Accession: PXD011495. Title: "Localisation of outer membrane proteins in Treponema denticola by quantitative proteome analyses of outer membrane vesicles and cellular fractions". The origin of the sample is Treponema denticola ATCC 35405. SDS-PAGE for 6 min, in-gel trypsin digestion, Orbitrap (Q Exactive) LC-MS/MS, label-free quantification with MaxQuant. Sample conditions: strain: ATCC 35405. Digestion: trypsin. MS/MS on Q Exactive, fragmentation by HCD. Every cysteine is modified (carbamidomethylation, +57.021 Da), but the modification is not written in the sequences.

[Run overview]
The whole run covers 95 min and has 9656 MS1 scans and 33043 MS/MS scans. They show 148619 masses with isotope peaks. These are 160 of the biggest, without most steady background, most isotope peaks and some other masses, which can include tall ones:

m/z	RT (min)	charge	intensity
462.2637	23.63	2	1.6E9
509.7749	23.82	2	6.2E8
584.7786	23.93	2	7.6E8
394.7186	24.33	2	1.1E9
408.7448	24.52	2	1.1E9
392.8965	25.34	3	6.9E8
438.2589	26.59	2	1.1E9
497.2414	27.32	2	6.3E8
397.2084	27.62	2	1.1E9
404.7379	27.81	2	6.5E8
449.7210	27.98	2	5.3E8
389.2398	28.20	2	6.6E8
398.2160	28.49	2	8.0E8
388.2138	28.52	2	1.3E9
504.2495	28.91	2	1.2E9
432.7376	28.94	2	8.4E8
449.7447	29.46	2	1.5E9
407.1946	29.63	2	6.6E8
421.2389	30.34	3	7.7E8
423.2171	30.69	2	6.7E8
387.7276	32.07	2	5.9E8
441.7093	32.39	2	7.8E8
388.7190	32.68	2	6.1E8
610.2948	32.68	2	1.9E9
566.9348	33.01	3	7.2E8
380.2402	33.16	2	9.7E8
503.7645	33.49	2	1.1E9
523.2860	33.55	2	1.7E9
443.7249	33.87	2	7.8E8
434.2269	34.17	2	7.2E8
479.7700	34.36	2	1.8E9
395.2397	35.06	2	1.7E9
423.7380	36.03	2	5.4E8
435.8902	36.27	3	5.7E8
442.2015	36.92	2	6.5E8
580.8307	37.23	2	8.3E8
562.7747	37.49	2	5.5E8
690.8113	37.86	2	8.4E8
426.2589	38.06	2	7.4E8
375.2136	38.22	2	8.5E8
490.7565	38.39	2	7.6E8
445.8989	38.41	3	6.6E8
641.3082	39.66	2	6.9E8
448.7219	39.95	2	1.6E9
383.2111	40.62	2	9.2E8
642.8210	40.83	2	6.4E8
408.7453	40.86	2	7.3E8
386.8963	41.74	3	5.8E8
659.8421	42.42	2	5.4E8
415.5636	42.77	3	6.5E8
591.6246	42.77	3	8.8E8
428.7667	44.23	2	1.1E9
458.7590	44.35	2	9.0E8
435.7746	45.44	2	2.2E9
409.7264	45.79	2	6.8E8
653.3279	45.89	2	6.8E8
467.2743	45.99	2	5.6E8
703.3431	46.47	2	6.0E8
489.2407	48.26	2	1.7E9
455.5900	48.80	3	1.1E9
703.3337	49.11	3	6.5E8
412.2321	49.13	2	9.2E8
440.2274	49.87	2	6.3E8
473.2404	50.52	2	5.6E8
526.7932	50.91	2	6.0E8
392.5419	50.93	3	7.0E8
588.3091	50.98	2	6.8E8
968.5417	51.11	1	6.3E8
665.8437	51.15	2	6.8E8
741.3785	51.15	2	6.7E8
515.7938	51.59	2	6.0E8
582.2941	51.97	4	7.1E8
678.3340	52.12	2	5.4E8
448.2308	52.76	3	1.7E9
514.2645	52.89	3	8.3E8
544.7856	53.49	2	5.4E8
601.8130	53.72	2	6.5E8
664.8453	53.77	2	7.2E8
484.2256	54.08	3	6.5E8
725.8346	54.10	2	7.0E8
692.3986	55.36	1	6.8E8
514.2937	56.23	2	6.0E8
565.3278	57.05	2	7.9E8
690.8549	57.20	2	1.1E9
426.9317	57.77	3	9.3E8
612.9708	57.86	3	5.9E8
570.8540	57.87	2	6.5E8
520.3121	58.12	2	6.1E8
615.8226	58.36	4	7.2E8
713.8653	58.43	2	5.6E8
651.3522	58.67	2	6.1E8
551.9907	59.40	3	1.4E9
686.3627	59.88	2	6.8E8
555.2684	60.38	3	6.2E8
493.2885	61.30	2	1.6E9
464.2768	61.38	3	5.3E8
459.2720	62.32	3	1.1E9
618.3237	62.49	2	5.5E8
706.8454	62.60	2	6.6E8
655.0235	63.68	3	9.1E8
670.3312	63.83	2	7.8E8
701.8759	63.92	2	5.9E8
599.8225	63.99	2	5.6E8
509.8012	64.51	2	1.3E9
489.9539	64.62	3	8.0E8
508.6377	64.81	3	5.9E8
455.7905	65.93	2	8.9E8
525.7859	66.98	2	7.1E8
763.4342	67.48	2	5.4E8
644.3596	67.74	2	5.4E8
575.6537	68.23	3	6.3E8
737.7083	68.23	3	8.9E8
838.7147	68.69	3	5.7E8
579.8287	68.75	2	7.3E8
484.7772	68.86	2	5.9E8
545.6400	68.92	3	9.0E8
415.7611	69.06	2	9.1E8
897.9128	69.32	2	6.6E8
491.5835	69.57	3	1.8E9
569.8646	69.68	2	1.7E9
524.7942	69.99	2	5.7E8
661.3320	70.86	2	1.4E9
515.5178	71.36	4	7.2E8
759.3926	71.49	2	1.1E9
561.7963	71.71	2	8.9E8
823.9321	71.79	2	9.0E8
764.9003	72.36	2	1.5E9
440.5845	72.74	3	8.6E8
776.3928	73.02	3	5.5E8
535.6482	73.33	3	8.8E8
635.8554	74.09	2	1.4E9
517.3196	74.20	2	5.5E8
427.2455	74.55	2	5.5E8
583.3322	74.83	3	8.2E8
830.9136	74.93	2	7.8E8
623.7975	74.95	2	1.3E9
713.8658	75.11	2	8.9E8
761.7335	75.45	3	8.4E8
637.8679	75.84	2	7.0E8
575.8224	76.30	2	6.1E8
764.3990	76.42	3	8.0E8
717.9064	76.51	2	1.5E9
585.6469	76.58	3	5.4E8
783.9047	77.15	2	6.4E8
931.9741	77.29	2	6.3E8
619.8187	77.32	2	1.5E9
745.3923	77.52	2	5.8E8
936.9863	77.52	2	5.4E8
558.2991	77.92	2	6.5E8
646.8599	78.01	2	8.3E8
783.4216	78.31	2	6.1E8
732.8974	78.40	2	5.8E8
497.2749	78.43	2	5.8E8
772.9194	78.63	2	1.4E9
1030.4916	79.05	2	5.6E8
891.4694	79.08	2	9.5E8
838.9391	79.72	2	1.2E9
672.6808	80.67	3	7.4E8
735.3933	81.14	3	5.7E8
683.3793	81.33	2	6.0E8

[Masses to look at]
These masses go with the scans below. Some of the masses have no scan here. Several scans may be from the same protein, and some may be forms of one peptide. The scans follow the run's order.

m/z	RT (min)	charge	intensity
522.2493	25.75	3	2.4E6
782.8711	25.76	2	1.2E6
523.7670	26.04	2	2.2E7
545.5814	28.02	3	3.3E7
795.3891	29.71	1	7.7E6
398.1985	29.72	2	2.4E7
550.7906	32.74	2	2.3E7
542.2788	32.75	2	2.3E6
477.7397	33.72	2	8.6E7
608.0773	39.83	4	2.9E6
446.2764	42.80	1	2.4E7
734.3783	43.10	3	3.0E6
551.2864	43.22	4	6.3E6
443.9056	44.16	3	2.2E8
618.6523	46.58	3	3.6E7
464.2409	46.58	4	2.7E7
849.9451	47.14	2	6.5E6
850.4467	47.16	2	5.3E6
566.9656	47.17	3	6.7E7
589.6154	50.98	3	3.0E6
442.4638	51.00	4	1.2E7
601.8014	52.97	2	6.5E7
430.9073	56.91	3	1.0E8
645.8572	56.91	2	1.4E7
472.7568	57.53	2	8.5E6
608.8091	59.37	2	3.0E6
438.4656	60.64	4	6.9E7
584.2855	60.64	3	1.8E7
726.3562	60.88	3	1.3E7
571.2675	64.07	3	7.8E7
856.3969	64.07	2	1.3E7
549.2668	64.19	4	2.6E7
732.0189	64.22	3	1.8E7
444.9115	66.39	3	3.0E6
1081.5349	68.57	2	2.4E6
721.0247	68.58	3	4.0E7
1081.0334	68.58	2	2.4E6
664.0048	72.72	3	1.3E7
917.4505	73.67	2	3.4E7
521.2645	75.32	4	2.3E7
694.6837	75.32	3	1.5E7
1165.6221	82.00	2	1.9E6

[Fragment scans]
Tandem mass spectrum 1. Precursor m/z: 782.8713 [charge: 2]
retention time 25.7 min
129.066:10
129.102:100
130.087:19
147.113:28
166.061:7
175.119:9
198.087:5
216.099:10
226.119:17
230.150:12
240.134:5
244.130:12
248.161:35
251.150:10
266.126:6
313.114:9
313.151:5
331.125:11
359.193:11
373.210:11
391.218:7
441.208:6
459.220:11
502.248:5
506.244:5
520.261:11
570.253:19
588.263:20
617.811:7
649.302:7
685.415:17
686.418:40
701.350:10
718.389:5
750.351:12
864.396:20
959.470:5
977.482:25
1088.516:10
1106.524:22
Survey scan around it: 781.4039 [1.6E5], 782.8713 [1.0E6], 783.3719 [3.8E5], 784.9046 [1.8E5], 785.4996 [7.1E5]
Matches:
1. AGSDKELNTEEE[Methyl]TK, probability 0.80
2. AGSDKELNTEE[Methyl]ETK, probability 0.05
Fragment ions (first sequence): b2 = 129.066, y1-H2O = 129.102, y1-NH3 = 130.087, y1 = 147.113, b3-H2O = 198.087, b3 = 216.099, y2-H2O = 230.150, int DK = 244.130, y2 = 248.161, b4-H2O = 313.114, b4 = 331.125, y3-H2O = 373.210, y3 = 391.218, b5-H2O = 441.208, b5 = 459.220, y4-H2O = 502.248, y4 = 520.261, b6-H2O = 570.253, b6 = 588.263, y10 2+ = 617.811, y5 = 649.302, b7 = 701.350, y6 = 750.351, y7 = 864.396, y8-H2O = 959.470, y8 = 977.482, y9-H2O = 1088.516, y9 = 1106.524

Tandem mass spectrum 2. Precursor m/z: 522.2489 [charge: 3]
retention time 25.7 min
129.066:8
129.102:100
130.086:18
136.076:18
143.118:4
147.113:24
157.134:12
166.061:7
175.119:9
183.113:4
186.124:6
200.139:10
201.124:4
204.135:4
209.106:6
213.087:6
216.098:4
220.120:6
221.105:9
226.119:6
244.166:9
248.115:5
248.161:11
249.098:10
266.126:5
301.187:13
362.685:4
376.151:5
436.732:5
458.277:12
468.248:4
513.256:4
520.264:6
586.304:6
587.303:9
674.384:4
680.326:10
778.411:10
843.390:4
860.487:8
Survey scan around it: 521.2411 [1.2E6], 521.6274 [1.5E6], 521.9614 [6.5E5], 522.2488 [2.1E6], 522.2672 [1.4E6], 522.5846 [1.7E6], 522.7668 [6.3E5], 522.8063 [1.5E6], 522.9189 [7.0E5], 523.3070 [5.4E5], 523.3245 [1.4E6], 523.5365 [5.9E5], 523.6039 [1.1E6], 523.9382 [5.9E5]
Matches:
1. AGSDKELNTEEE[Methyl]TK, probability 0.20
2. AGSDKELNTEE[Methyl]ETK, probability 0.20
3. anything else, probability 0.60
Fragment ions (first sequence): b2 = 129.066, y1-H2O = 129.102, y1-NH3 = 130.086, y1 = 147.113, b3 = 216.098, y2 = 248.161, y4 = 520.264

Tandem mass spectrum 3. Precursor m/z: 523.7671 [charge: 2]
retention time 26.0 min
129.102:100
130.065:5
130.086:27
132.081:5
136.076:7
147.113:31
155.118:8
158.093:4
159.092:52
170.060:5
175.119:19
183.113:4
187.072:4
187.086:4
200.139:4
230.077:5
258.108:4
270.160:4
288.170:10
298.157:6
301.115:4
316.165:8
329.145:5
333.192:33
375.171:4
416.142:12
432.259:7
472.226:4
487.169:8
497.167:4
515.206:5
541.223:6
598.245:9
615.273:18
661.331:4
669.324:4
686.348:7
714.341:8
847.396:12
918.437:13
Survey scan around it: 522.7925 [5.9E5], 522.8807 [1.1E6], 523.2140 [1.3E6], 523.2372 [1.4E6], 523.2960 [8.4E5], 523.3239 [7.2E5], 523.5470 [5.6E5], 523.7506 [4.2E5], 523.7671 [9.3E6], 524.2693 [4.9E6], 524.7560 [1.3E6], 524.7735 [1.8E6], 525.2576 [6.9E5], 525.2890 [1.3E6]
Matches:
1. KAGENDVWK, probability 0.99
Fragment ions: y1-H2O = 129.102, y1-NH3 = 130.086, y1 = 147.113, imm(W) = 159.092, b2-NH3 = 183.113, int GE = 187.072, b2 = 200.139, int ND = 230.077, int AGE = 258.108, int GEN = 301.115, y2-NH3 = 316.165, int NDV = 329.145, y2 = 333.192, int GEND = 416.142, y3 = 432.259, b6-NH3 = 598.245, b6 = 615.273, y5 = 661.331, a7 = 686.348, b7 = 714.341, y7 = 847.396, y8 = 918.437

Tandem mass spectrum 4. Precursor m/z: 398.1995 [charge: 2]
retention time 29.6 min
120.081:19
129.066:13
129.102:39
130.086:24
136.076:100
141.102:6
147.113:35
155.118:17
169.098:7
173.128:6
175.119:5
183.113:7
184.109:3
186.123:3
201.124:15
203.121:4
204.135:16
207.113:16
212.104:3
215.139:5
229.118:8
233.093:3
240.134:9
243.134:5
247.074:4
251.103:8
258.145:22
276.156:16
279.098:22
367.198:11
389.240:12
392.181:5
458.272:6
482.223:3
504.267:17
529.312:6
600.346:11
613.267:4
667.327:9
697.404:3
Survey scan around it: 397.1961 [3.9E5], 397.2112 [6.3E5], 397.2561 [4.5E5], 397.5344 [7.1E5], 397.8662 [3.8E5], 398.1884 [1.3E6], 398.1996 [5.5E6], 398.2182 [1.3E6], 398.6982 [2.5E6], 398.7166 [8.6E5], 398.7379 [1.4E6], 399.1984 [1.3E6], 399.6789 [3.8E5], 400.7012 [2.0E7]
Matches:
1. GAYDLEK, probability 0.95
Fragment ions: b2 = 129.066, y1-H2O = 129.102, y1-NH3 = 130.086, imm(Y) = 136.076, y1 = 147.113, int DL-CO = 201.124, int LE-CO = 215.139, int DL = 229.118, int LE = 243.134, int YD-CO = 251.103, y2-H2O = 258.145, y2 = 276.156, int YD = 279.098, y3 = 389.240, int YDL = 392.181, y4 = 504.267, y5 = 667.327
Probably co-isolated: VPAAPSVR [z=2] - y1 = 175.119, y4 = 458.272, y5 = 529.312, y6 = 600.346, y7 = 697.404

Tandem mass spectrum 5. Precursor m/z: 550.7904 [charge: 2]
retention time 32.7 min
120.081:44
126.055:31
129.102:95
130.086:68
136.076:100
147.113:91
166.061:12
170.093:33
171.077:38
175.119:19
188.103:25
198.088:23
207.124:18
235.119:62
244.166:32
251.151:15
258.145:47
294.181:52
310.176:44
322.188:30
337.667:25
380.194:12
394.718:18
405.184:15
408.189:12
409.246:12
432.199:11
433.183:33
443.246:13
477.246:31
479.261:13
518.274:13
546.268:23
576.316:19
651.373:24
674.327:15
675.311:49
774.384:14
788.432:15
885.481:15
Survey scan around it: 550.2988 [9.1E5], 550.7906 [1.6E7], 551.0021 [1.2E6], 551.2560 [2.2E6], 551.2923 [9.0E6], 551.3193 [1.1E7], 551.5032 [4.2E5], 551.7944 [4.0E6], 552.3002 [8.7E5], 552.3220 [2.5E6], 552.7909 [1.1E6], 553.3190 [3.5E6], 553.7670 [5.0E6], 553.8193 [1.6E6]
Matches:
1. QSPHLEVYK, probability 0.99
Fragment ions: y1-H2O = 129.102, y1-NH3 = 130.086, imm(Y) = 136.076, y1 = 147.113, a2 = 188.103, b2-H2O = 198.088, int PH-CO = 207.124, int PH = 235.119, int HL = 251.151, y2 = 310.176, b6-H2O 2+ = 337.667, int HLE = 380.194, y6 2+ = 394.718, y3 = 409.246, b4-H2O = 432.199, b4-NH3 = 433.183, y7 2+ = 443.246, int PHLE = 477.246, int HLEV = 479.261, b5-NH3 = 546.268, int PHLEV = 576.316, y5 = 651.373, b6-H2O = 674.327, b6-NH3 = 675.311, b7-NH3 = 774.384, y6 = 788.432, y7 = 885.481

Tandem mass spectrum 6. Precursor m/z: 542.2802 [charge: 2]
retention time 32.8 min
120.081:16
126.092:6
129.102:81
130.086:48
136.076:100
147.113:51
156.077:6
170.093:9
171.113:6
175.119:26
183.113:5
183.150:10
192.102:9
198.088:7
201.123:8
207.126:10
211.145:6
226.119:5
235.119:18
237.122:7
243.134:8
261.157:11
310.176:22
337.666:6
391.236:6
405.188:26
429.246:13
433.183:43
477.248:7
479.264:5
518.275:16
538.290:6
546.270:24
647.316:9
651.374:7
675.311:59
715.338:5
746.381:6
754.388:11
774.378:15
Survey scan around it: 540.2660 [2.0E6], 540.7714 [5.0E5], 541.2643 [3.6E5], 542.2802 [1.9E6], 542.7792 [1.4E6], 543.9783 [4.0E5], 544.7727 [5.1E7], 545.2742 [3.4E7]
Against scan 5, the neutral mass is about 17.02 Da lighter. Shared peaks include that scan's y1, y2 and y5.
Matches:
1. [Gln->pyro-Glu]-QSPHLEVYK, probability 0.98
Fragment ions: y1-H2O = 129.102, y1-NH3 = 130.086, imm(Y) = 136.076, y1 = 147.113, int PH-CO = 207.126, int PH = 235.119, int LE = 243.134, y2 = 310.176, y3-H2O = 391.236, a4 = 405.188, b4 = 433.183, int PHLE = 477.248, int HLEV = 479.264, a5 = 518.275, y4 = 538.290, b5 = 546.270, a6 = 647.316, y5 = 651.374, b6 = 675.311, a7 = 746.381, b7 = 774.378

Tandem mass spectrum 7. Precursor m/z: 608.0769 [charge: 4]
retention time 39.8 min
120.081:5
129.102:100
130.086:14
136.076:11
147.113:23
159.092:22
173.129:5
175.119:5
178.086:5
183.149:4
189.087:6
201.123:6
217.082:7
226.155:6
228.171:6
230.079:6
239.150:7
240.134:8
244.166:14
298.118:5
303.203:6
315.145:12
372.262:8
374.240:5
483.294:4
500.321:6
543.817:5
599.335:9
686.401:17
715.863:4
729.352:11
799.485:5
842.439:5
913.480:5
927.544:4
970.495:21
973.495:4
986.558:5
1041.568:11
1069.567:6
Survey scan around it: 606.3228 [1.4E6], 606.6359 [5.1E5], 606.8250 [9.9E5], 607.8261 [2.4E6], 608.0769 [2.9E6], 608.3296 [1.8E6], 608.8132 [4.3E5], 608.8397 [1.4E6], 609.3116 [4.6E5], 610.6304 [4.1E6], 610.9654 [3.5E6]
Matches:
1. VKSEASKTEQINDAGAIWQKPK isolated at M+1, probability 0.90
Fragment ions: y1-H2O = 129.102, y1-NH3 = 130.086, y1 = 147.113, imm(W) = 159.092, y2-H2O = 226.155, b2 = 228.171, y2 = 244.166, y3 = 372.262, y4-NH3 = 483.294, y4 = 500.321, y5 = 686.401, b13 2+ = 715.863, y6 = 799.485, y8 = 927.544

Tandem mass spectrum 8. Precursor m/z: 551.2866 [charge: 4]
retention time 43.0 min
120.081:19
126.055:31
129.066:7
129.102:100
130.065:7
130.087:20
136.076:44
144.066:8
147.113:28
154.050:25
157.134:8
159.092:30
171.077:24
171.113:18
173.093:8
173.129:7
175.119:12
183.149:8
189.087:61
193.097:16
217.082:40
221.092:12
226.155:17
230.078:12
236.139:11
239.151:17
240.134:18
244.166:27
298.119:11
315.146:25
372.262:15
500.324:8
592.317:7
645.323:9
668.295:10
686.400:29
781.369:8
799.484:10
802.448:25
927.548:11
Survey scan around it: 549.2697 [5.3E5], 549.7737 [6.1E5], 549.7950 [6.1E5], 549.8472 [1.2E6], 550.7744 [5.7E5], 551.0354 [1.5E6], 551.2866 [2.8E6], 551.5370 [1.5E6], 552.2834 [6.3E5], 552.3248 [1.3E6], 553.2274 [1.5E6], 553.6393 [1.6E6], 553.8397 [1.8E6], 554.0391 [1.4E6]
Matches:
1. SEASKTEQINDAGAIWQKPK isolated at M+1, probability 0.90
Fragment ions: y1-H2O = 129.102, y1-NH3 = 130.087, y1 = 147.113, imm(W) = 159.092, a2 = 189.087, b2 = 217.082, y2-H2O = 226.155, y2 = 244.166, y3 = 372.262, y4 = 500.324, y5 = 686.400, y6 = 799.484, y8 = 927.548

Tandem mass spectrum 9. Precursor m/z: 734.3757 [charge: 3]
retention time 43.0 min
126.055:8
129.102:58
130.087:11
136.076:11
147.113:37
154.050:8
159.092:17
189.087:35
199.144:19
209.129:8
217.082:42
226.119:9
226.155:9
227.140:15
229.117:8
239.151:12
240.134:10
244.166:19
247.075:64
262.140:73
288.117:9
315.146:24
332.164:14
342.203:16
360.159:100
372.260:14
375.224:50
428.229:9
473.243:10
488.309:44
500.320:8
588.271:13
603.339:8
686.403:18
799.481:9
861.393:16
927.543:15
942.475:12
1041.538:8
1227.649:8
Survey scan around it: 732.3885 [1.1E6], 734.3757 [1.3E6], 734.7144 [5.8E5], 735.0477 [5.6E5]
Matches:
1. SEASKTEQINDAGAIWQKPK, probability 0.99
Fragment ions: y1-H2O = 129.102, y1-NH3 = 130.087, y1 = 147.113, imm(W) = 159.092, a2 = 189.087, b2 = 217.082, y2-H2O = 226.155, y2-NH3 = 227.140, y2 = 244.166, b3 = 288.117, y3 = 372.260, int IWQ = 428.229, y4 = 500.320, y5 = 686.403, y6 = 799.481, b8 = 861.393, y8 = 927.543, y11 = 1227.649

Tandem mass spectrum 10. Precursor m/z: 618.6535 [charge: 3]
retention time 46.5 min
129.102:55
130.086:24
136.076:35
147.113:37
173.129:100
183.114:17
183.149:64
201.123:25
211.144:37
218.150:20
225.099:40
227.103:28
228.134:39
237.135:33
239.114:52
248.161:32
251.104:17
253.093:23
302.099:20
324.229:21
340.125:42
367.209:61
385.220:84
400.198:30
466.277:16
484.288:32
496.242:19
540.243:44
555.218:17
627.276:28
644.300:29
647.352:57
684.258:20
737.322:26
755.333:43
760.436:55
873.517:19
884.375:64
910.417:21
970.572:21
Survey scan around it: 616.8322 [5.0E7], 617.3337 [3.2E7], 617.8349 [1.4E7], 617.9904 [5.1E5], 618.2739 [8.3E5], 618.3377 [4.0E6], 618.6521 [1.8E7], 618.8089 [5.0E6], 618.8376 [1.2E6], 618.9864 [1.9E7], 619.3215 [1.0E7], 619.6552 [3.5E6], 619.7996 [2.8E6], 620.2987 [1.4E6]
Matches:
1. SLSHDSQEPLLYVHTK, probability 0.99
Fragment ions: y1-H2O = 129.102, y1-NH3 = 130.086, imm(Y) = 136.076, y1 = 147.113, a2 = 173.129, b2-H2O = 183.114, int PL-CO = 183.149, b2 = 201.123, int PL = 211.144, int SH = 225.099, int EP = 227.103, int VH = 237.135, int HT = 239.114, y2 = 248.161, int HD = 253.093, int PLL = 324.229, int SHD = 340.125, y3-H2O = 367.209, y3 = 385.220, int YVH = 400.198, y4-H2O = 466.277, y4 = 484.288, b5 = 540.243, b6 = 627.276, y5 = 647.352, b7-H2O = 737.322, b7 = 755.333, y6 = 760.436, y7 = 873.517, b8 = 884.375, y8 = 970.572

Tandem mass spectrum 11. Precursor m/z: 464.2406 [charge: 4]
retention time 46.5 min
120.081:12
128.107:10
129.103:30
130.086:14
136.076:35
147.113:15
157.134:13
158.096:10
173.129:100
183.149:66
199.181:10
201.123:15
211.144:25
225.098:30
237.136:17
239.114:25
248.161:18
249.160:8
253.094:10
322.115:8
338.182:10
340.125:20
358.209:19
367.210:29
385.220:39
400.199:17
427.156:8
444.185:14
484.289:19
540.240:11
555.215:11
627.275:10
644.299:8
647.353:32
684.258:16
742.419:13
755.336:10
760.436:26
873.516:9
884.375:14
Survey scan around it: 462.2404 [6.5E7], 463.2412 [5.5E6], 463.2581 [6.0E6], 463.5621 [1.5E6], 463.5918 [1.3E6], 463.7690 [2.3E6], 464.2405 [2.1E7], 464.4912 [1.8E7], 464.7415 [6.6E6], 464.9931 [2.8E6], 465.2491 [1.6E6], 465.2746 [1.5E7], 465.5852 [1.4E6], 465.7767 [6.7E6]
Same neutral mass as scan 10, in a different charge state and at about the same time. The peaks in common include that scan's b8, y1, y2, y3, y4, y5, y6 and y7.
Matches:
1. SLSHDSQEPLLYVHTK, probability 0.99
Fragment ions: y1-H2O = 129.103, y1-NH3 = 130.086, imm(Y) = 136.076, y1 = 147.113, a2 = 173.129, int PL-CO = 183.149, b2 = 201.123, int PL = 211.144, int SH = 225.098, int VH = 237.136, int HT = 239.114, y2 = 248.161, int HD = 253.094, int SHD-H2O = 322.115, int LSH = 338.182, int SHD = 340.125, y9 3+ = 367.210, y3 = 385.220, int YVH = 400.199, int SHDS = 427.156, y4 = 484.289, b5 = 540.240, b6 = 627.275, y5 = 647.353, y6-H2O = 742.419, b7 = 755.336, y6 = 760.436, y7 = 873.516, b8 = 884.375

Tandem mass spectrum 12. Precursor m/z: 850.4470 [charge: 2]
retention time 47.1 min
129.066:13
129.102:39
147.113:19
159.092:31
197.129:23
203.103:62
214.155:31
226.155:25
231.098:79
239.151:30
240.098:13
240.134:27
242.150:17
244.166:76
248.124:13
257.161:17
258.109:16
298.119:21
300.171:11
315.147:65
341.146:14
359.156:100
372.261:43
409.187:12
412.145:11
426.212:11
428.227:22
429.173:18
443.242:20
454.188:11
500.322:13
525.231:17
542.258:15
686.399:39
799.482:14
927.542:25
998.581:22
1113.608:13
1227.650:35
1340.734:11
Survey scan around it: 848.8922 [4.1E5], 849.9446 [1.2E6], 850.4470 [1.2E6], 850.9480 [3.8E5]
Matches:
1. TEQINDAGAIWQKPK isolated at M+1, probability 0.99
Fragment ions: int AG = 129.066, y1-H2O = 129.102, y1 = 147.113, imm(W) = 159.092, a2 = 203.103, int QI-CO = 214.155, y2-H2O = 226.155, b2 = 231.098, int EQ-H2O = 240.098, int QI = 242.150, y2 = 244.166, int QK = 257.161, int EQ = 258.109, int IW = 300.171, int WQ = 315.147, b3-H2O = 341.146, b3 = 359.156, y3 = 372.261, int IWQ = 428.227, int WQK = 443.242, y4 = 500.322, y5 = 686.399, y6 = 799.482, y8 = 927.542, y9 = 998.581, y10 = 1113.608, y11 = 1227.650, y12 = 1340.734

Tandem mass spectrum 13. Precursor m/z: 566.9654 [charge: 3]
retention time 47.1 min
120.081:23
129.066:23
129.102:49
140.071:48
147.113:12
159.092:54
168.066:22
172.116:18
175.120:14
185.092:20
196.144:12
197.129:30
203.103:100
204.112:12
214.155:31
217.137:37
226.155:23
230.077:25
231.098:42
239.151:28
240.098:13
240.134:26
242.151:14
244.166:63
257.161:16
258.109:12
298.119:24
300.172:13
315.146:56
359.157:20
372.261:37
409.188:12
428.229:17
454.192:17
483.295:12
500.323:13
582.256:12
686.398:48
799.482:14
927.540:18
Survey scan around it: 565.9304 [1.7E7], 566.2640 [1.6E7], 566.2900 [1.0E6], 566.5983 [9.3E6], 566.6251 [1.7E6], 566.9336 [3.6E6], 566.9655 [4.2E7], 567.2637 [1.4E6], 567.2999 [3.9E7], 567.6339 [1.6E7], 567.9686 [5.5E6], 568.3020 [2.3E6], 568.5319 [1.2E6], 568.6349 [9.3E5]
Against scan 9, the neutral mass is about 502.23 Da lighter. Recurring here: scan 9's y1, y2, y3, y4, y5, y6 and y8. Moved by the same mass: scan 9's b8 to 359.157 (b3 here).
Matches:
1. TEQINDAGAIWQKPK, probability 0.99
Fragment ions: int AG = 129.066, y1-H2O = 129.102, y1 = 147.113, imm(W) = 159.092, a2 = 203.103, y2-H2O = 226.155, int ND = 230.077, b2 = 231.098, int EQ-H2O = 240.098, y4-NH3 2+ = 242.151, y2 = 244.166, int QK = 257.161, int EQ = 258.109, int IW = 300.172, int WQ = 315.146, b3 = 359.157, y3 = 372.261, int IWQ = 428.229, y4-NH3 = 483.295, y4 = 500.323, y5 = 686.398, y6 = 799.482, y8 = 927.540

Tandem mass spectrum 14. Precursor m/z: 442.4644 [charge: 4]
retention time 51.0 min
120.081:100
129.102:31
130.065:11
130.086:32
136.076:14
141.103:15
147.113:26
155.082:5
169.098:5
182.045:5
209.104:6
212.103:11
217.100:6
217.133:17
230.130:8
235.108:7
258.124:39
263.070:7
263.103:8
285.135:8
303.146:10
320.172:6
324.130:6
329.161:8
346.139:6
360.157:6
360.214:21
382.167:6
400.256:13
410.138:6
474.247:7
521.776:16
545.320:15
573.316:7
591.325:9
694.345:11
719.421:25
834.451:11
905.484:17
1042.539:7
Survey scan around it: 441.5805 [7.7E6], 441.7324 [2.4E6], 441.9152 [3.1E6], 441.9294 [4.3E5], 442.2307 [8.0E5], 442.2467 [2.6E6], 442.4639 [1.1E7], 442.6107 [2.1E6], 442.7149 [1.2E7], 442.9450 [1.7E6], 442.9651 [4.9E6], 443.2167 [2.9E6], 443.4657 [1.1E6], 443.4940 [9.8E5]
Matches:
1. APFDM[Oxidation]FHADYRPGVK, probability 0.99
Fragment ions: imm(F) = 120.081, y1-H2O = 129.102, y1-NH3 = 130.086, imm(Y) = 136.076, a2 = 141.103, y1 = 147.113, int PG = 155.082, b2 = 169.098, int HA = 209.104, int FD-CO = 235.108, int DM[Oxidation] = 263.070, int FD = 263.103, int FH = 285.135, int YR = 320.172, int HAD = 324.130, int PFD = 360.157, y6 2+ = 360.214, y4 = 400.256, int FDM[Oxidation] = 410.138, int YRPG = 474.247, y9 2+ = 521.776, y6 = 719.421, y7 = 834.451, y8 = 905.484, y9 = 1042.539

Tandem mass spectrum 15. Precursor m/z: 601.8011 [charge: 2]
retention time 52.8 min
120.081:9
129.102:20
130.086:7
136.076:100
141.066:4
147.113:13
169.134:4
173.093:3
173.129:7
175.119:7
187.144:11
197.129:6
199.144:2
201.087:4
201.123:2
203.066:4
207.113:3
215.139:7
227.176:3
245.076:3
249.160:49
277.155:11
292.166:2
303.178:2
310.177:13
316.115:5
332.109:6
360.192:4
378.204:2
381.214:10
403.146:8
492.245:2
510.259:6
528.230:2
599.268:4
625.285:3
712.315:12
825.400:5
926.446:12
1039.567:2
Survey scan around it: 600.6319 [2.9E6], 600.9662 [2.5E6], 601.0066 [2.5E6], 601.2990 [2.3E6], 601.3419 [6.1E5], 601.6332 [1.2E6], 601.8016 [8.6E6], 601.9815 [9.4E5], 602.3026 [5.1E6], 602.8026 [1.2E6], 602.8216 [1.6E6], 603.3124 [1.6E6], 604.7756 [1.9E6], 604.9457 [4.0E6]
Matches:
1. YLTLSDEAYK, probability 0.99
Fragment ions: y1-H2O = 129.102, y1-NH3 = 130.086, imm(Y) = 136.076, y1 = 147.113, int EA-CO = 173.093, int LS-CO = 173.129, int LT-CO = 187.144, int LT-H2O = 197.129, int EA = 201.087, int LS = 201.123, int SD = 203.066, int LT = 215.139, int DE = 245.076, a2 = 249.160, b2 = 277.155, y2-H2O = 292.166, y2 = 310.177, int DEA = 316.115, int SDE = 332.109, b3-H2O = 360.192, b3 = 378.204, y3 = 381.214, int SDEA = 403.146, y4-H2O = 492.245, y4 = 510.259, y5 = 625.285, y6 = 712.315, y7 = 825.400, y8 = 926.446

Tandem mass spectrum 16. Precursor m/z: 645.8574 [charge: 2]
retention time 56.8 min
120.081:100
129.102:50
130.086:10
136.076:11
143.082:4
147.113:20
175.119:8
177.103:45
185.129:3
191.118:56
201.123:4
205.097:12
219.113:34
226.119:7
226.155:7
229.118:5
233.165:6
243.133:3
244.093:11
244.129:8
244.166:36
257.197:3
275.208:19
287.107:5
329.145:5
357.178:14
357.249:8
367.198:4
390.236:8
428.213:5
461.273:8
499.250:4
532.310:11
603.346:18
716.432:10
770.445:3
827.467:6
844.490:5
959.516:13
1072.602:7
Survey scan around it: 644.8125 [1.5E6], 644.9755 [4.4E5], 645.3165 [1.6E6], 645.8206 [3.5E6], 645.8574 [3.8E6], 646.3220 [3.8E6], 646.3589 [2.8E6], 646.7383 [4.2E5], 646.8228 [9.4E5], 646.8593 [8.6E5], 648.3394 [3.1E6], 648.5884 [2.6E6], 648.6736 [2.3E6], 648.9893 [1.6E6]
Matches:
1. AFLDQLAAADKK, probability 0.99
Fragment ions: imm(F) = 120.081, y1-H2O = 129.102, y1-NH3 = 130.086, int AA = 143.082, y1 = 147.113, int LA = 185.129, a2 = 191.118, int LD-CO = 201.123, b2 = 219.113, int LD = 229.118, int DQ = 244.093, int DK = 244.129, y2-H2O = 257.197, y2 = 275.208, int AAAD = 329.145, int LDQ = 357.178, y3 = 390.236, int DQLA = 428.213, y4 = 461.273, y5 = 532.310, y6 = 603.346, y7 = 716.432, y8-NH3 = 827.467, y8 = 844.490, y9 = 959.516, y10 = 1072.602

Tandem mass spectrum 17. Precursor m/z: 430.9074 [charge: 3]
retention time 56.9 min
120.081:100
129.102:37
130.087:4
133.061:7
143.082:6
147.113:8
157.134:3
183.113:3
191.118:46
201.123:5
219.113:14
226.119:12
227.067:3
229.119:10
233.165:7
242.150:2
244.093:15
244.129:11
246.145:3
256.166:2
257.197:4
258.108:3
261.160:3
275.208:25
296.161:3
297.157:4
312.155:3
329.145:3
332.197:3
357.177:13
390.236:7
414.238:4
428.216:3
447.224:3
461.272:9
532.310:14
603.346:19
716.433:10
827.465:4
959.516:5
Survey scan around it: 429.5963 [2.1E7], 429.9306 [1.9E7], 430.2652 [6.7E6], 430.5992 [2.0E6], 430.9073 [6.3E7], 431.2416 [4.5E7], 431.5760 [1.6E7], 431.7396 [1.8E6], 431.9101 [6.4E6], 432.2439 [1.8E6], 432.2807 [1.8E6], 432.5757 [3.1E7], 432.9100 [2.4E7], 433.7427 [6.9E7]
Same neutral mass as scan 16, at another charge and at about the same time. Recurring here: scan 16's y1, y2, y3, y4, y5, y6, y7 and y9.
Matches:
1. AFLDQLAAADKK, probability 0.99
Fragment ions: imm(F) = 120.081, y1-H2O = 129.102, y1-NH3 = 130.087, int AA = 143.082, y1 = 147.113, a2 = 191.118, int LD-CO = 201.123, b2 = 219.113, int LD = 229.119, int FL-CO = 233.165, int QL = 242.150, int DQ = 244.093, int DK = 244.129, int LAA = 256.166, y2-H2O = 257.197, int AAD = 258.108, int FL = 261.160, y2 = 275.208, int AAAD = 329.145, b3 = 332.197, int LDQ = 357.177, y3 = 390.236, y8-NH3 2+ = 414.238, int DQLA = 428.216, b4 = 447.224, y4 = 461.272, y5 = 532.310, y6 = 603.346, y7 = 716.433, y8-NH3 = 827.465, y9 = 959.516

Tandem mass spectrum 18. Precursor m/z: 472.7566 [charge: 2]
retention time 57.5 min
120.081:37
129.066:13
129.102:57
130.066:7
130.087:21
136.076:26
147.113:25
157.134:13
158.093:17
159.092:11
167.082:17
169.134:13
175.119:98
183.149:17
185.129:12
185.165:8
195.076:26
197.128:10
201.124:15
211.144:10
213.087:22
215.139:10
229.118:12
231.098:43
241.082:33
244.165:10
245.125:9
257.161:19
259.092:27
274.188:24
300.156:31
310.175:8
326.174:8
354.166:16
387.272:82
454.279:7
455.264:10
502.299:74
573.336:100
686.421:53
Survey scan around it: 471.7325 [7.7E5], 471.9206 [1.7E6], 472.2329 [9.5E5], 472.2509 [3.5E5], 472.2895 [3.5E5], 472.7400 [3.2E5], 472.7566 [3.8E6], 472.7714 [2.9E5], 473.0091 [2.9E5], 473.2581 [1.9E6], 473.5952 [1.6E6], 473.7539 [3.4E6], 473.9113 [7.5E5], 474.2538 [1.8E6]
Matches:
1. EELADLVR, probability 0.99
Fragment ions: int LA-CO = 157.134, y1-NH3 = 158.093, y1 = 175.119, int LA = 185.129, int DL-CO = 201.124, int DL = 229.118, a2 = 231.098, b2-H2O = 241.082, y2-NH3 = 257.161, b2 = 259.092, y2 = 274.188, int LAD = 300.156, b3-H2O = 354.166, y3 = 387.272, y4 = 502.299, y5 = 573.336, y6 = 686.421

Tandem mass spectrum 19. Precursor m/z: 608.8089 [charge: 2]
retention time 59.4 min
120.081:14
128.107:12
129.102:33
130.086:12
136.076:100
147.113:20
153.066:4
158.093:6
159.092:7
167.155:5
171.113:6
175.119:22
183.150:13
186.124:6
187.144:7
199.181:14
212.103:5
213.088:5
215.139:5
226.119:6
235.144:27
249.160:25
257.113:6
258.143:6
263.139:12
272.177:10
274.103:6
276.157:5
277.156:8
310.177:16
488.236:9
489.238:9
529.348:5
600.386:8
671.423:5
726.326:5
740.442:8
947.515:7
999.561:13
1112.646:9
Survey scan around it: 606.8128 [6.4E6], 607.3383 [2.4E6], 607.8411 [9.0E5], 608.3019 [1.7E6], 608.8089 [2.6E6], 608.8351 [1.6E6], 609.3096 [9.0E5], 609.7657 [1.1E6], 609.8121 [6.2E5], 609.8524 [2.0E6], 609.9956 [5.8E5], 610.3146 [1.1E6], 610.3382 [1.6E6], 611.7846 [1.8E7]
Matches:
1. YLTLSDE[Methyl]AYK, probability 0.35
2. YLTLSD[Methyl]EAYK, probability 0.05
3. anything else, probability 0.60
Fragment ions (first sequence): y1-H2O = 129.102, y1-NH3 = 130.086, imm(Y) = 136.076, y1 = 147.113, a2 = 249.160, b2 = 277.156, y2 = 310.177, y6 = 726.326

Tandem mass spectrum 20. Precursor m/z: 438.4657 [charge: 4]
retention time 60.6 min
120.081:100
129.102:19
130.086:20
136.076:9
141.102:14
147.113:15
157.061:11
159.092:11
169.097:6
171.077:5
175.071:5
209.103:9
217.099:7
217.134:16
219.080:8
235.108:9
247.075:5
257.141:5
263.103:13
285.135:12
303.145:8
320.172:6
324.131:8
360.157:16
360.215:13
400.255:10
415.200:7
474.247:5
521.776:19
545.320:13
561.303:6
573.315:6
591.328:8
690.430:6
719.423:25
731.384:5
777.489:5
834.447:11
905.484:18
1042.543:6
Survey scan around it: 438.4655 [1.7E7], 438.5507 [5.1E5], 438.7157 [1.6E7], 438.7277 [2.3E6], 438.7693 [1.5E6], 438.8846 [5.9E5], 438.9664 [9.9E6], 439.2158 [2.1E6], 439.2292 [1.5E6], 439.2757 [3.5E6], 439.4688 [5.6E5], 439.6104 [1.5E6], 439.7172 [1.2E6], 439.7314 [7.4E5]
Relative to scan 14, the neutral mass is about 15.99 Da lighter. The peaks in common include that scan's y1, y4, y6, y6 2+, y7, y8, y9 and y9 2+.
Matches:
1. APFDMFHADYRPGVK, probability 0.99
Fragment ions: imm(F) = 120.081, y1-H2O = 129.102, y1-NH3 = 130.086, imm(Y) = 136.076, a2 = 141.102, y1 = 147.113, b2 = 169.097, int HA = 209.103, int DM-CO = 219.080, int FD-CO = 235.108, int DM = 247.075, int FH-CO = 257.141, int FD = 263.103, int FH = 285.135, int YR = 320.172, int HAD = 324.131, int PFD = 360.157, y6 2+ = 360.215, y4 = 400.255, int YRPG = 474.247, y9 2+ = 521.776, y6 = 719.423, y7 = 834.447, y8 = 905.484, y9 = 1042.543

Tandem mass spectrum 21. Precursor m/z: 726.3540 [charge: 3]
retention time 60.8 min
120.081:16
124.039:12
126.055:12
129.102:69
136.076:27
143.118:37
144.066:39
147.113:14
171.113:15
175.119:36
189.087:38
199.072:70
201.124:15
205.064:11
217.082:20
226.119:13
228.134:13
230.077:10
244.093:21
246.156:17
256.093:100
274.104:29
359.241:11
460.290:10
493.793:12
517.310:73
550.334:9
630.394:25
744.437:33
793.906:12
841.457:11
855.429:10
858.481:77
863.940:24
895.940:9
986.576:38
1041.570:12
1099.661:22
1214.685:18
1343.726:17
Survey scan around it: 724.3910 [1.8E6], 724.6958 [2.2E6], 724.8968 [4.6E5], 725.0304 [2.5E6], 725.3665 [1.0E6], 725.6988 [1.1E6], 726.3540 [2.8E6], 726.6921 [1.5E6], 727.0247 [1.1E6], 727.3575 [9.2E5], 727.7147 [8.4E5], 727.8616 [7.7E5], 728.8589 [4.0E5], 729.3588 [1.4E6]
Matches:
1. DTGLGM[Oxidation]NEEDLKNNLGTIAR, probability 0.99
Fragment ions: int GL-CO = 143.118, int GL = 171.113, y1 = 175.119, a2 = 189.087, b2-H2O = 199.072, int GM[Oxidation] = 205.064, b2 = 217.082, int NL = 228.134, int NE = 244.093, y2 = 246.156, b3-H2O = 256.093, b3 = 274.104, y3 = 359.241, y4 = 460.290, y9 2+ = 493.793, y5 = 517.310, y10 2+ = 550.334, y6 = 630.394, y7 = 744.437, y14 2+ = 793.906, y8-NH3 = 841.457, y8 = 858.481, y16-CH4SO 2+ = 863.940, y16 2+ = 895.940, y9 = 986.576, y10 = 1099.661, y11 = 1214.685, y12 = 1343.726

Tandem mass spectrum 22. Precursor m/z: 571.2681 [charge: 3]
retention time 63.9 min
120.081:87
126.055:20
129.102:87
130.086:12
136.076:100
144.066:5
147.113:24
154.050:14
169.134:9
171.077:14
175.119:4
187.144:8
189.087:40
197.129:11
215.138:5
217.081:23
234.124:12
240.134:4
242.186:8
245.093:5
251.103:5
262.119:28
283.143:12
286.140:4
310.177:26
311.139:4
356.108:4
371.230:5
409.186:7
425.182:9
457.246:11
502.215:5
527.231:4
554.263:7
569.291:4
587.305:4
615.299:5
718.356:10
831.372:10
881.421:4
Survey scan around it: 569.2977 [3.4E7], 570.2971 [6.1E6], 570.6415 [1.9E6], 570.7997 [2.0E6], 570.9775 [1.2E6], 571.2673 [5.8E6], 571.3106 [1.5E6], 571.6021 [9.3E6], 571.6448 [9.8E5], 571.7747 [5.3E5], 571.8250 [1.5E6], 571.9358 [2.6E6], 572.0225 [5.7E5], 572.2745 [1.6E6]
Matches:
1. SELKEEDYFNFYK, probability 0.99
Fragment ions: imm(F) = 120.081, y1-H2O = 129.102, y1-NH3 = 130.086, imm(Y) = 136.076, y1 = 147.113, a2 = 189.087, b2 = 217.081, int FN-CO = 234.124, int LK = 242.186, int FN = 262.119, int YF-CO = 283.143, y2 = 310.177, int YF = 311.139, int ELK = 371.230, int FNF = 409.186, int YFN = 425.182, y3 = 457.246, int KEED = 502.215, y4-NH3 = 554.263, b5-H2O = 569.291, b5 = 587.305, y5 = 718.356, b7 = 831.372, y6 = 881.421

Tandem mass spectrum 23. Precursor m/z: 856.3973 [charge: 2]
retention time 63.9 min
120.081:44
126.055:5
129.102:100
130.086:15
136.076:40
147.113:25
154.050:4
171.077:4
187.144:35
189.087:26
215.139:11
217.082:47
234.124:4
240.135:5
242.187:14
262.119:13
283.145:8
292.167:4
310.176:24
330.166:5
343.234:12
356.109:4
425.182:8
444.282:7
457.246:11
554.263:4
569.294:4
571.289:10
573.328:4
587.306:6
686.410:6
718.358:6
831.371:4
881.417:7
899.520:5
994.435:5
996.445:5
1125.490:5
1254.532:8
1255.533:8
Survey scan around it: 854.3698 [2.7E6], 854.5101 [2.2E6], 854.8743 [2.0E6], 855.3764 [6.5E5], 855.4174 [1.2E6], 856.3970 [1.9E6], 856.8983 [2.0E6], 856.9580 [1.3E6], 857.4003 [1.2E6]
Same neutral mass as scan 22, in a different charge state and at about the same time. The peaks in common include scan 22's b2, b5, b7, y1, y2, y3, y5 and y6.
Matches:
1. SELKEEDYFNFYK, probability 0.99
Fragment ions: imm(F) = 120.081, y1-H2O = 129.102, y1-NH3 = 130.086, imm(Y) = 136.076, y1 = 147.113, a2 = 189.087, b2 = 217.082, int FN-CO = 234.124, int LK = 242.187, int FN = 262.119, y2-H2O = 292.167, y2 = 310.176, b3 = 330.166, int YFN = 425.182, y3 = 457.246, y4-NH3 = 554.263, b5-H2O = 569.294, y4 = 571.289, b5 = 587.306, y5 = 718.358, b7 = 831.371, y6 = 881.417, b8 = 994.435, y7 = 996.445, y8 = 1125.490, y9 = 1254.532, b10 = 1255.533
Probably co-isolated: TIEGGENLNVIETPVK [z=2] - b2 = 215.139, y3 = 343.234, y4 = 444.282, y5 = 573.328, y6 = 686.410, y8 = 899.520

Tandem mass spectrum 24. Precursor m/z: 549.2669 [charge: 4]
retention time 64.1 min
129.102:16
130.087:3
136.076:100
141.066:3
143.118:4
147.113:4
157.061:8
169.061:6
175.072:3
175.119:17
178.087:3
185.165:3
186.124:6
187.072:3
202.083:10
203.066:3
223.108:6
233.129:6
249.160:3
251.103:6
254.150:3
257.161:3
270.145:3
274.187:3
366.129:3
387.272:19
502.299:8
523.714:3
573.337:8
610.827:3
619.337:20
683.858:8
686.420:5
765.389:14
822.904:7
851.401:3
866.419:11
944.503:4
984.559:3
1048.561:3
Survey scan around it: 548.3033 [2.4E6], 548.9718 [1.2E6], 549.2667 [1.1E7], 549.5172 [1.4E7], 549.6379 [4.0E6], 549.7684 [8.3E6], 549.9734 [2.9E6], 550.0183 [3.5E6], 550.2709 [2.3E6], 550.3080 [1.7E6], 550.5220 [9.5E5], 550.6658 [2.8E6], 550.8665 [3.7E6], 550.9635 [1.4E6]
Relative to scan 18, the neutral mass is about 1249.54 Da heavier. Shared peaks include scan 18's y1, y2, y3, y4, y5 and y6.
Matches:
1. EGLYSDYEHREELADLVR, probability 0.99
Fragment ions: imm(Y) = 136.076, b2-H2O = 169.061, int SD-CO = 175.072, y1 = 175.119, b2 = 187.072, int SD = 203.066, int YS-CO = 223.108, int YS = 251.103, y2-NH3 = 257.161, y2 = 274.187, int YSD = 366.129, y3 = 387.272, y4 = 502.299, y5 = 573.337, y10-NH3 2+ = 610.827, y10 2+ = 619.337, y11 2+ = 683.858, y6 = 686.420, y12 2+ = 765.389, y13 2+ = 822.904, y14 2+ = 866.419, y8 = 944.503

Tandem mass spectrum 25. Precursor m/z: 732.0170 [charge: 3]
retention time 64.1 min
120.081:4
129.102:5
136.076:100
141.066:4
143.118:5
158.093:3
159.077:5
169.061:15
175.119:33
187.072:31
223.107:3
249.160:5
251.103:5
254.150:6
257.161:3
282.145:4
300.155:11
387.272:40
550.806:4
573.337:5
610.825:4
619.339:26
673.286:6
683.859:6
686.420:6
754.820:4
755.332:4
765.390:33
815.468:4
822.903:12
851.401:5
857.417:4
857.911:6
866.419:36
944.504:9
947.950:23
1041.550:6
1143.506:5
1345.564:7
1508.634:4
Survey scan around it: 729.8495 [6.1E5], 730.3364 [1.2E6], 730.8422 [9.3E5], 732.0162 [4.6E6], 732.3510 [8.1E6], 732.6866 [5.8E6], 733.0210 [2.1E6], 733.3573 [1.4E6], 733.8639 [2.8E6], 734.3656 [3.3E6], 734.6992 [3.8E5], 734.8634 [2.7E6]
Same neutral mass as scan 24, in a different charge state and at about the same time. Recurring here: scan 24's y5, y6, y8, y10 2+, y11 2+, y12 2+, y13 2+ and y14 2+.
Matches:
1. EGLYSDYEHREELADLVR, probability 0.99
Fragment ions: imm(Y) = 136.076, y1-NH3 = 158.093, a2 = 159.077, b2-H2O = 169.061, y1 = 175.119, b2 = 187.072, int YS-CO = 223.107, int YS = 251.103, y2-NH3 = 257.161, b3-H2O = 282.145, b3 = 300.155, y3 = 387.272, y9 2+ = 550.806, y5 = 573.337, y10-NH3 2+ = 610.825, y10 2+ = 619.339, y11 2+ = 683.859, y6 = 686.420, b12 2+ = 754.820, y12 2+ = 765.390, y7 = 815.468, y13 2+ = 822.903, y14-H2O 2+ = 857.417, y14-NH3 2+ = 857.911, y14 2+ = 866.419, y8 = 944.504, y15 2+ = 947.950, b12 = 1508.634

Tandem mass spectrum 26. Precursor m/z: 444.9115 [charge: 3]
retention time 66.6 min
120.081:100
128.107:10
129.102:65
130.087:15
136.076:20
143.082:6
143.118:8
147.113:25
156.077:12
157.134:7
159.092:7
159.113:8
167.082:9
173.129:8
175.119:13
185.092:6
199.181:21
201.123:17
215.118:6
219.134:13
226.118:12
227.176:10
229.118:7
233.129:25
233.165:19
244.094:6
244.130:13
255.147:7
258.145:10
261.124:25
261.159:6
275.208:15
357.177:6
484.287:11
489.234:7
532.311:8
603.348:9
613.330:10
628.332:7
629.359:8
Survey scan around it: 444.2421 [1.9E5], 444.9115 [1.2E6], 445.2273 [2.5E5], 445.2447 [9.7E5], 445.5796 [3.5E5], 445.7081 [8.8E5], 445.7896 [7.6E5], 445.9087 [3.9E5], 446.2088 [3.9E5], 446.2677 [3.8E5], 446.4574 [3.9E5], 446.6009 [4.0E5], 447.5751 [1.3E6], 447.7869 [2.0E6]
Compared with scan 17, the neutral mass is about 42.01 Da heavier. Shared peaks include scan 17's y1, y2, y5 and y6. Shifted by that mass: scan 17's b2 to 261.124, b4 to 489.234.
Matches:
1. [Acetyl]-AFLDQLAAADKK, probability 0.85
2. anything else, probability 0.15
Fragment ions: imm(F) = 120.081, y1-H2O = 129.102, y1-NH3 = 130.087, int AA = 143.082, y1 = 147.113, int LD-CO = 201.123, int LD = 229.118, a2 = 233.129, int FL-CO = 233.165, int DQ = 244.094, int DK = 244.130, y5-NH3 2+ = 258.145, b2 = 261.124, int FL = 261.159, y2 = 275.208, int LDQ = 357.177, b4 = 489.234, y5 = 532.311, y6 = 603.348

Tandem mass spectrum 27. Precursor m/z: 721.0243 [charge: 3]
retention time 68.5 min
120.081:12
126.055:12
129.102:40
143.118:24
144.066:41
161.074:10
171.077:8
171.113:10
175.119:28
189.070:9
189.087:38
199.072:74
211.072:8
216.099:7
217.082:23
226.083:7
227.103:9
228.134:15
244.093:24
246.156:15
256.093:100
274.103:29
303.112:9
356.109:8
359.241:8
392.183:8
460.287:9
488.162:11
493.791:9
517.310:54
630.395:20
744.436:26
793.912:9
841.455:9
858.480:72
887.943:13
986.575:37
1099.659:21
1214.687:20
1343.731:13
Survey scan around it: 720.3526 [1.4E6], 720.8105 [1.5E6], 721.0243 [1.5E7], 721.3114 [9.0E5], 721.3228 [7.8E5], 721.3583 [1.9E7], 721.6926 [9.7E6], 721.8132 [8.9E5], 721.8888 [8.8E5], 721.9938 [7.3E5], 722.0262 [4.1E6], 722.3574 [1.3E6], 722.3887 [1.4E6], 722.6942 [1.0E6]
Compared with scan 21, the neutral mass is about 15.99 Da lighter. Recurring here: scan 21's y7, y8, y9, y9 2+, y10, y11, y12 and y14 2+. Moved by the same mass, divided by the ion's charge: that scan's y16 2+ to 887.943.
Matches:
1. DTGLGMNEEDLKNNLGTIAR, probability 0.99
Fragment ions: int GL-CO = 143.118, int GM-CO = 161.074, int GL = 171.113, y1 = 175.119, int GM = 189.070, a2 = 189.087, b2-H2O = 199.072, int NE-CO = 216.099, b2 = 217.082, int NE-H2O = 226.083, int NL = 228.134, int NE = 244.093, y2 = 246.156, b3-H2O = 256.093, b3 = 274.103, int GMN = 303.112, y3 = 359.241, y4 = 460.287, int NEED = 488.162, y9 2+ = 493.791, y5 = 517.310, y6 = 630.395, y7 = 744.436, y14 2+ = 793.912, y8-NH3 = 841.455, y8 = 858.480, y16 2+ = 887.943, y9 = 986.575, y10 = 1099.659, y11 = 1214.687, y12 = 1343.731

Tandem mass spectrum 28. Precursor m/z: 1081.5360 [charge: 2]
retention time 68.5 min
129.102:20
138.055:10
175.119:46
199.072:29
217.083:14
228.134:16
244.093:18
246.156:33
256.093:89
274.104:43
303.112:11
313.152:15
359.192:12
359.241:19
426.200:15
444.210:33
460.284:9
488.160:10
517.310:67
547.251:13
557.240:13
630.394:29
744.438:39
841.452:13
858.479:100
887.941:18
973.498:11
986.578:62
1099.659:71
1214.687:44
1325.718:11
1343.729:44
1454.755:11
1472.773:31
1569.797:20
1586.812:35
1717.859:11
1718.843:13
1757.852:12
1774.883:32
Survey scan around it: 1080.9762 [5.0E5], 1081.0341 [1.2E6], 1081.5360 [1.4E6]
Matches:
1. DTGLGMNEEDLKNNLGTIAR isolated at M+1, probability 0.99
Fragment ions: y1 = 175.119, b2-H2O = 199.072, b2 = 217.083, int NL = 228.134, int NE = 244.093, y2 = 246.156, b3-H2O = 256.093, b3 = 274.104, int GMN = 303.112, y3 = 359.241, b5-H2O = 426.200, b5 = 444.210, y4 = 460.284, int NEED = 488.160, y5 = 517.310, b6-H2O = 557.240, y6 = 630.394, y7 = 744.438, y8-NH3 = 841.452, y8 = 858.479, y16 2+ = 887.941, y9 = 986.578, y10 = 1099.659, y11 = 1214.687, y12-H2O = 1325.718, y12 = 1343.729, y13-H2O = 1454.755, y13 = 1472.773, y14-NH3 = 1569.797, y14 = 1586.812, y15 = 1717.859, y16-NH3 = 1757.852, y16 = 1774.883

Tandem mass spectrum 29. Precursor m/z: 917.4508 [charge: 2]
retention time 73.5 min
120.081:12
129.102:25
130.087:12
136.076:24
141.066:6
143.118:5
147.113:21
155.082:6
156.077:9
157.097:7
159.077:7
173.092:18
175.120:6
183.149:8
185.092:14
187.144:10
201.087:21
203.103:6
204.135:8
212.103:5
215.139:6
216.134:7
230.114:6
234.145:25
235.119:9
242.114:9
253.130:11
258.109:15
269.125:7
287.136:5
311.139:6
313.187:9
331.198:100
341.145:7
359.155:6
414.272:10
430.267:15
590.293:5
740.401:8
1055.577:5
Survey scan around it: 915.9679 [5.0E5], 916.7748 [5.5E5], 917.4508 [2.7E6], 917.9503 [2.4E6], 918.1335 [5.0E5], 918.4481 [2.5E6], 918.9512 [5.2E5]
Matches:
1. AEGTQEYTTLFYVPSK, probability 0.99
Fragment ions: imm(F) = 120.081, y1-H2O = 129.102, y1-NH3 = 130.087, imm(Y) = 136.076, int GT-H2O = 141.066, y1 = 147.113, int PS-CO = 157.097, int GT = 159.077, a2 = 173.092, int PS = 185.092, int TL-CO = 187.144, b2 = 201.087, int TT = 203.103, int TL = 215.139, y2-H2O = 216.134, a3 = 230.114, y2 = 234.145, b3 = 258.109, int GTQ-H2O = 269.125, int GTQ = 287.136, int FY = 311.139, y3-H2O = 313.187, y3 = 331.198, b4-H2O = 341.145, b4 = 359.155, y4 = 430.267, y6 = 740.401, y9 = 1055.577

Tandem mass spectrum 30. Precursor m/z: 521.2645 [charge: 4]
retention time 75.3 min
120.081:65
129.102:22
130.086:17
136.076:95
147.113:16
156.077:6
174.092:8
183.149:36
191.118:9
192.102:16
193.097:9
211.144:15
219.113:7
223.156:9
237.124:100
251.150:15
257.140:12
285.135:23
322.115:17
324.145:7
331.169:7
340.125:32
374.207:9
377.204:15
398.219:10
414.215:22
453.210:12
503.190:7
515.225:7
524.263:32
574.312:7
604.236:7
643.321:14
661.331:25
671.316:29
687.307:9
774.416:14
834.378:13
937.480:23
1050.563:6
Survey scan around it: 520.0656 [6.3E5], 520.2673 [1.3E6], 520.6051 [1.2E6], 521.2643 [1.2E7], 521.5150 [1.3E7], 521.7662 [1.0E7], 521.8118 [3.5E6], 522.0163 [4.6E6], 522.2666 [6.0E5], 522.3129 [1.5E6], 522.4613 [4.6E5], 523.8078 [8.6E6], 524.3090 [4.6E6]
Matches:
1. TYSDHIAFPIYLHFTEK, probability 0.99
Fragment ions: imm(F) = 120.081, y1-H2O = 129.102, y1-NH3 = 130.086, imm(Y) = 136.076, y1 = 147.113, int PI-CO = 183.149, int AF-CO = 191.118, int PI = 211.144, int AF = 219.113, int HI-CO = 223.156, a2 = 237.124, int HI = 251.150, int HF-CO = 257.140, int HF = 285.135, int SDH-H2O = 322.115, y5 2+ = 331.169, int SDH = 340.125, int PIY = 374.207, y3 = 377.204, int LHF = 398.219, int YLH = 414.215, int SDHI = 453.210, int YSDH = 503.190, int HFTE = 515.225, y9 2+ = 574.312, b5 = 604.236, y5-H2O = 643.321, y5 = 661.331, y6 = 774.416, y7 = 937.480, y8 = 1050.563

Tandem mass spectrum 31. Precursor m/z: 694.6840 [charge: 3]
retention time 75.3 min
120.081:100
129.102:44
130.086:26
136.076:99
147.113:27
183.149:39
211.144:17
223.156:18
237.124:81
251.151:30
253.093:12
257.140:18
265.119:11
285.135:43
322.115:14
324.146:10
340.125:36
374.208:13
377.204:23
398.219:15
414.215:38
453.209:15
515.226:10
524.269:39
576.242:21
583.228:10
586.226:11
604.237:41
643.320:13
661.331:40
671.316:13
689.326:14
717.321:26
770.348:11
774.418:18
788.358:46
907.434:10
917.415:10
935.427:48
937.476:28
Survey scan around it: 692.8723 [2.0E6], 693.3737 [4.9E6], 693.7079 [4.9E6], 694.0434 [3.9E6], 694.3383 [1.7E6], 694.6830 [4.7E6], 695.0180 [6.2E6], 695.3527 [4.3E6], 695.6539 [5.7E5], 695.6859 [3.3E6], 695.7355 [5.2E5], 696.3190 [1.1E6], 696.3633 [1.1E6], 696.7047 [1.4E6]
The same neutral mass as scan 30, at another charge and at about the same time. The peaks in common include that scan's b5, y1, y3, y5, y6 and y7.
Matches:
1. TYSDHIAFPIYLHFTEK, probability 0.99
Fragment ions: imm(F) = 120.081, y1-H2O = 129.102, y1-NH3 = 130.086, imm(Y) = 136.076, y1 = 147.113, int PI-CO = 183.149, int PI = 211.144, int HI-CO = 223.156, a2 = 237.124, int HI = 251.151, int DH = 253.093, int HF-CO = 257.140, b2 = 265.119, int HF = 285.135, int SDH-H2O = 322.115, int SDH = 340.125, int PIY = 374.208, y3 = 377.204, int LHF = 398.219, int YLH = 414.215, int SDHI = 453.209, int HFTE = 515.226, y4 = 524.269, a5 = 576.242, b5-H2O = 586.226, b5 = 604.237, y5-H2O = 643.320, y5 = 661.331, a6 = 689.326, b6 = 717.321, b7-H2O = 770.348, y6 = 774.418, b7 = 788.358, a8 = 907.434, b8-H2O = 917.415, b8 = 935.427, y7 = 937.476

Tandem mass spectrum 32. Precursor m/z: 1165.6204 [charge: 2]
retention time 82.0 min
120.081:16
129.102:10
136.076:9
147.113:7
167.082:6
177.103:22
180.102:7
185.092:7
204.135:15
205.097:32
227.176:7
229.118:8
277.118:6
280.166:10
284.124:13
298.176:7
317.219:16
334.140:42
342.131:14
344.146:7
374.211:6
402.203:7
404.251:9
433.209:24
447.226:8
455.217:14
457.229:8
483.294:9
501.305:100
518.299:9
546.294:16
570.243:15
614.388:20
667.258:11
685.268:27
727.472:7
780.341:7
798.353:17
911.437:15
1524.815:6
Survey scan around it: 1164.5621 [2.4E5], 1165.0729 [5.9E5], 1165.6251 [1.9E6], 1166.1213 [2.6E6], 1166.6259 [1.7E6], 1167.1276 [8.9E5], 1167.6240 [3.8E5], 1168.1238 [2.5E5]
Matches:
1. GFEVLIM[Oxidation]PDEIDDIIIPSLGK, probability 0.99
Fragment ions: imm(F) = 120.081, y1-H2O = 129.102, y1 = 147.113, int PS-H2O = 167.082, a2 = 177.103, int PS = 185.092, y2 = 204.135, b2 = 205.097, int LI = 227.176, int EV = 229.118, int FE = 277.118, int IPS-H2O = 280.166, int IPS = 298.176, y3 = 317.219, b3 = 334.140, int PDE = 342.131, int IDD = 344.146, int LIM[Oxidation] = 374.211, y4 = 404.251, b4 = 433.209, int PDEI = 455.217, int IDDI = 457.229, y5-H2O = 483.294, y5 = 501.305, a5 = 518.299, b5 = 546.294, int PDEID = 570.243, y6 = 614.388, int PDEIDD = 685.268, y7 = 727.472, y14 = 1524.815

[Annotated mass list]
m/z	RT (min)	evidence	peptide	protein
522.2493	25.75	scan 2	AGSDKELNTEEE[Methyl]TK (only a guess)	htpG, if the peptide is right
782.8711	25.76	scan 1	AGSDKELNTEEE[Methyl]TK (site uncertain)	htpG
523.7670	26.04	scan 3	KAGENDVWK	htpG
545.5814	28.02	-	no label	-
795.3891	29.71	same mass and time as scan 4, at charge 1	GAYDLEK	htpG
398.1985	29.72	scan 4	GAYDLEK	htpG
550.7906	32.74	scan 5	QSPHLEVYK	htpG
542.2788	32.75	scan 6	[Gln->pyro-Glu]-QSPHLEVYK	htpG
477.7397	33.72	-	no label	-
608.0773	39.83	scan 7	VKSEASKTEQINDAGAIWQKPK isolated at M+1	htpG
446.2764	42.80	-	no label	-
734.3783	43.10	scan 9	SEASKTEQINDAGAIWQKPK	htpG
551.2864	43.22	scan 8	SEASKTEQINDAGAIWQKPK isolated at M+1	htpG
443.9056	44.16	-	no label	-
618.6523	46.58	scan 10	SLSHDSQEPLLYVHTK	htpG
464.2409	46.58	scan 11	SLSHDSQEPLLYVHTK	htpG
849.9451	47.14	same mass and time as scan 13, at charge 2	TEQINDAGAIWQKPK	htpG
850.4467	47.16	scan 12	TEQINDAGAIWQKPK isolated at M+1	htpG
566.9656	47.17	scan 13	TEQINDAGAIWQKPK	htpG
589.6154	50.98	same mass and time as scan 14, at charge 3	APFDM[Oxidation]FHADYRPGVK	htpG
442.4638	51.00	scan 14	APFDM[Oxidation]FHADYRPGVK	htpG
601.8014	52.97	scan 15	YLTLSDEAYK	htpG
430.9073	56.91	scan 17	AFLDQLAAADKK	htpG
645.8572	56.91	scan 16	AFLDQLAAADKK	htpG
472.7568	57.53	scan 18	EELADLVR	htpG
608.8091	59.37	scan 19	YLTLSDE[Methyl]AYK (only a guess)	htpG, if the peptide is right
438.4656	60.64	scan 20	APFDMFHADYRPGVK	htpG
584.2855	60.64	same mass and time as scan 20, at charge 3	APFDMFHADYRPGVK	htpG
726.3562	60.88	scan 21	DTGLGM[Oxidation]NEEDLKNNLGTIAR	htpG
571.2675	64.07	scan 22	SELKEEDYFNFYK	htpG
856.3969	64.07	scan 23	SELKEEDYFNFYK	htpG
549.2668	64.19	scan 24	EGLYSDYEHREELADLVR	htpG
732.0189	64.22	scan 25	EGLYSDYEHREELADLVR	htpG
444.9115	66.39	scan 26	[Acetyl]-AFLDQLAAADKK	htpG
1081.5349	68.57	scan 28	DTGLGMNEEDLKNNLGTIAR isolated at M+1	htpG
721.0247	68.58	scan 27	DTGLGMNEEDLKNNLGTIAR	htpG
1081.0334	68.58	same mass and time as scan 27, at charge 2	DTGLGMNEEDLKNNLGTIAR	htpG
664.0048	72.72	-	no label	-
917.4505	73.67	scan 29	AEGTQEYTTLFYVPSK	htpG
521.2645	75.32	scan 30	TYSDHIAFPIYLHFTEK	htpG
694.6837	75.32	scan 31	TYSDHIAFPIYLHFTEK	htpG
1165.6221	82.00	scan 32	GFEVLIM[Oxidation]PDEIDDIIIPSLGK	htpG

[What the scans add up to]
- Scans 1, 3, 4, 5, 6, 7, 8, 9, 10, 11, 12, 13, 14, 15, 16, 17, 18, 20, 21, 22, 23, 24, 25, 26, 27, 28, 29, 30, 31 and 32: 18 peptides of Chaperone protein HtpG (htpG, P61188). These scans cover residues 45-54, 77-96, 101-112, 140-148, 155-161, 205-221, 229-310, 396-413, 456-464, 467-487 and 499-512 of its 640 residues. Scans 2 and 19 may belong here too.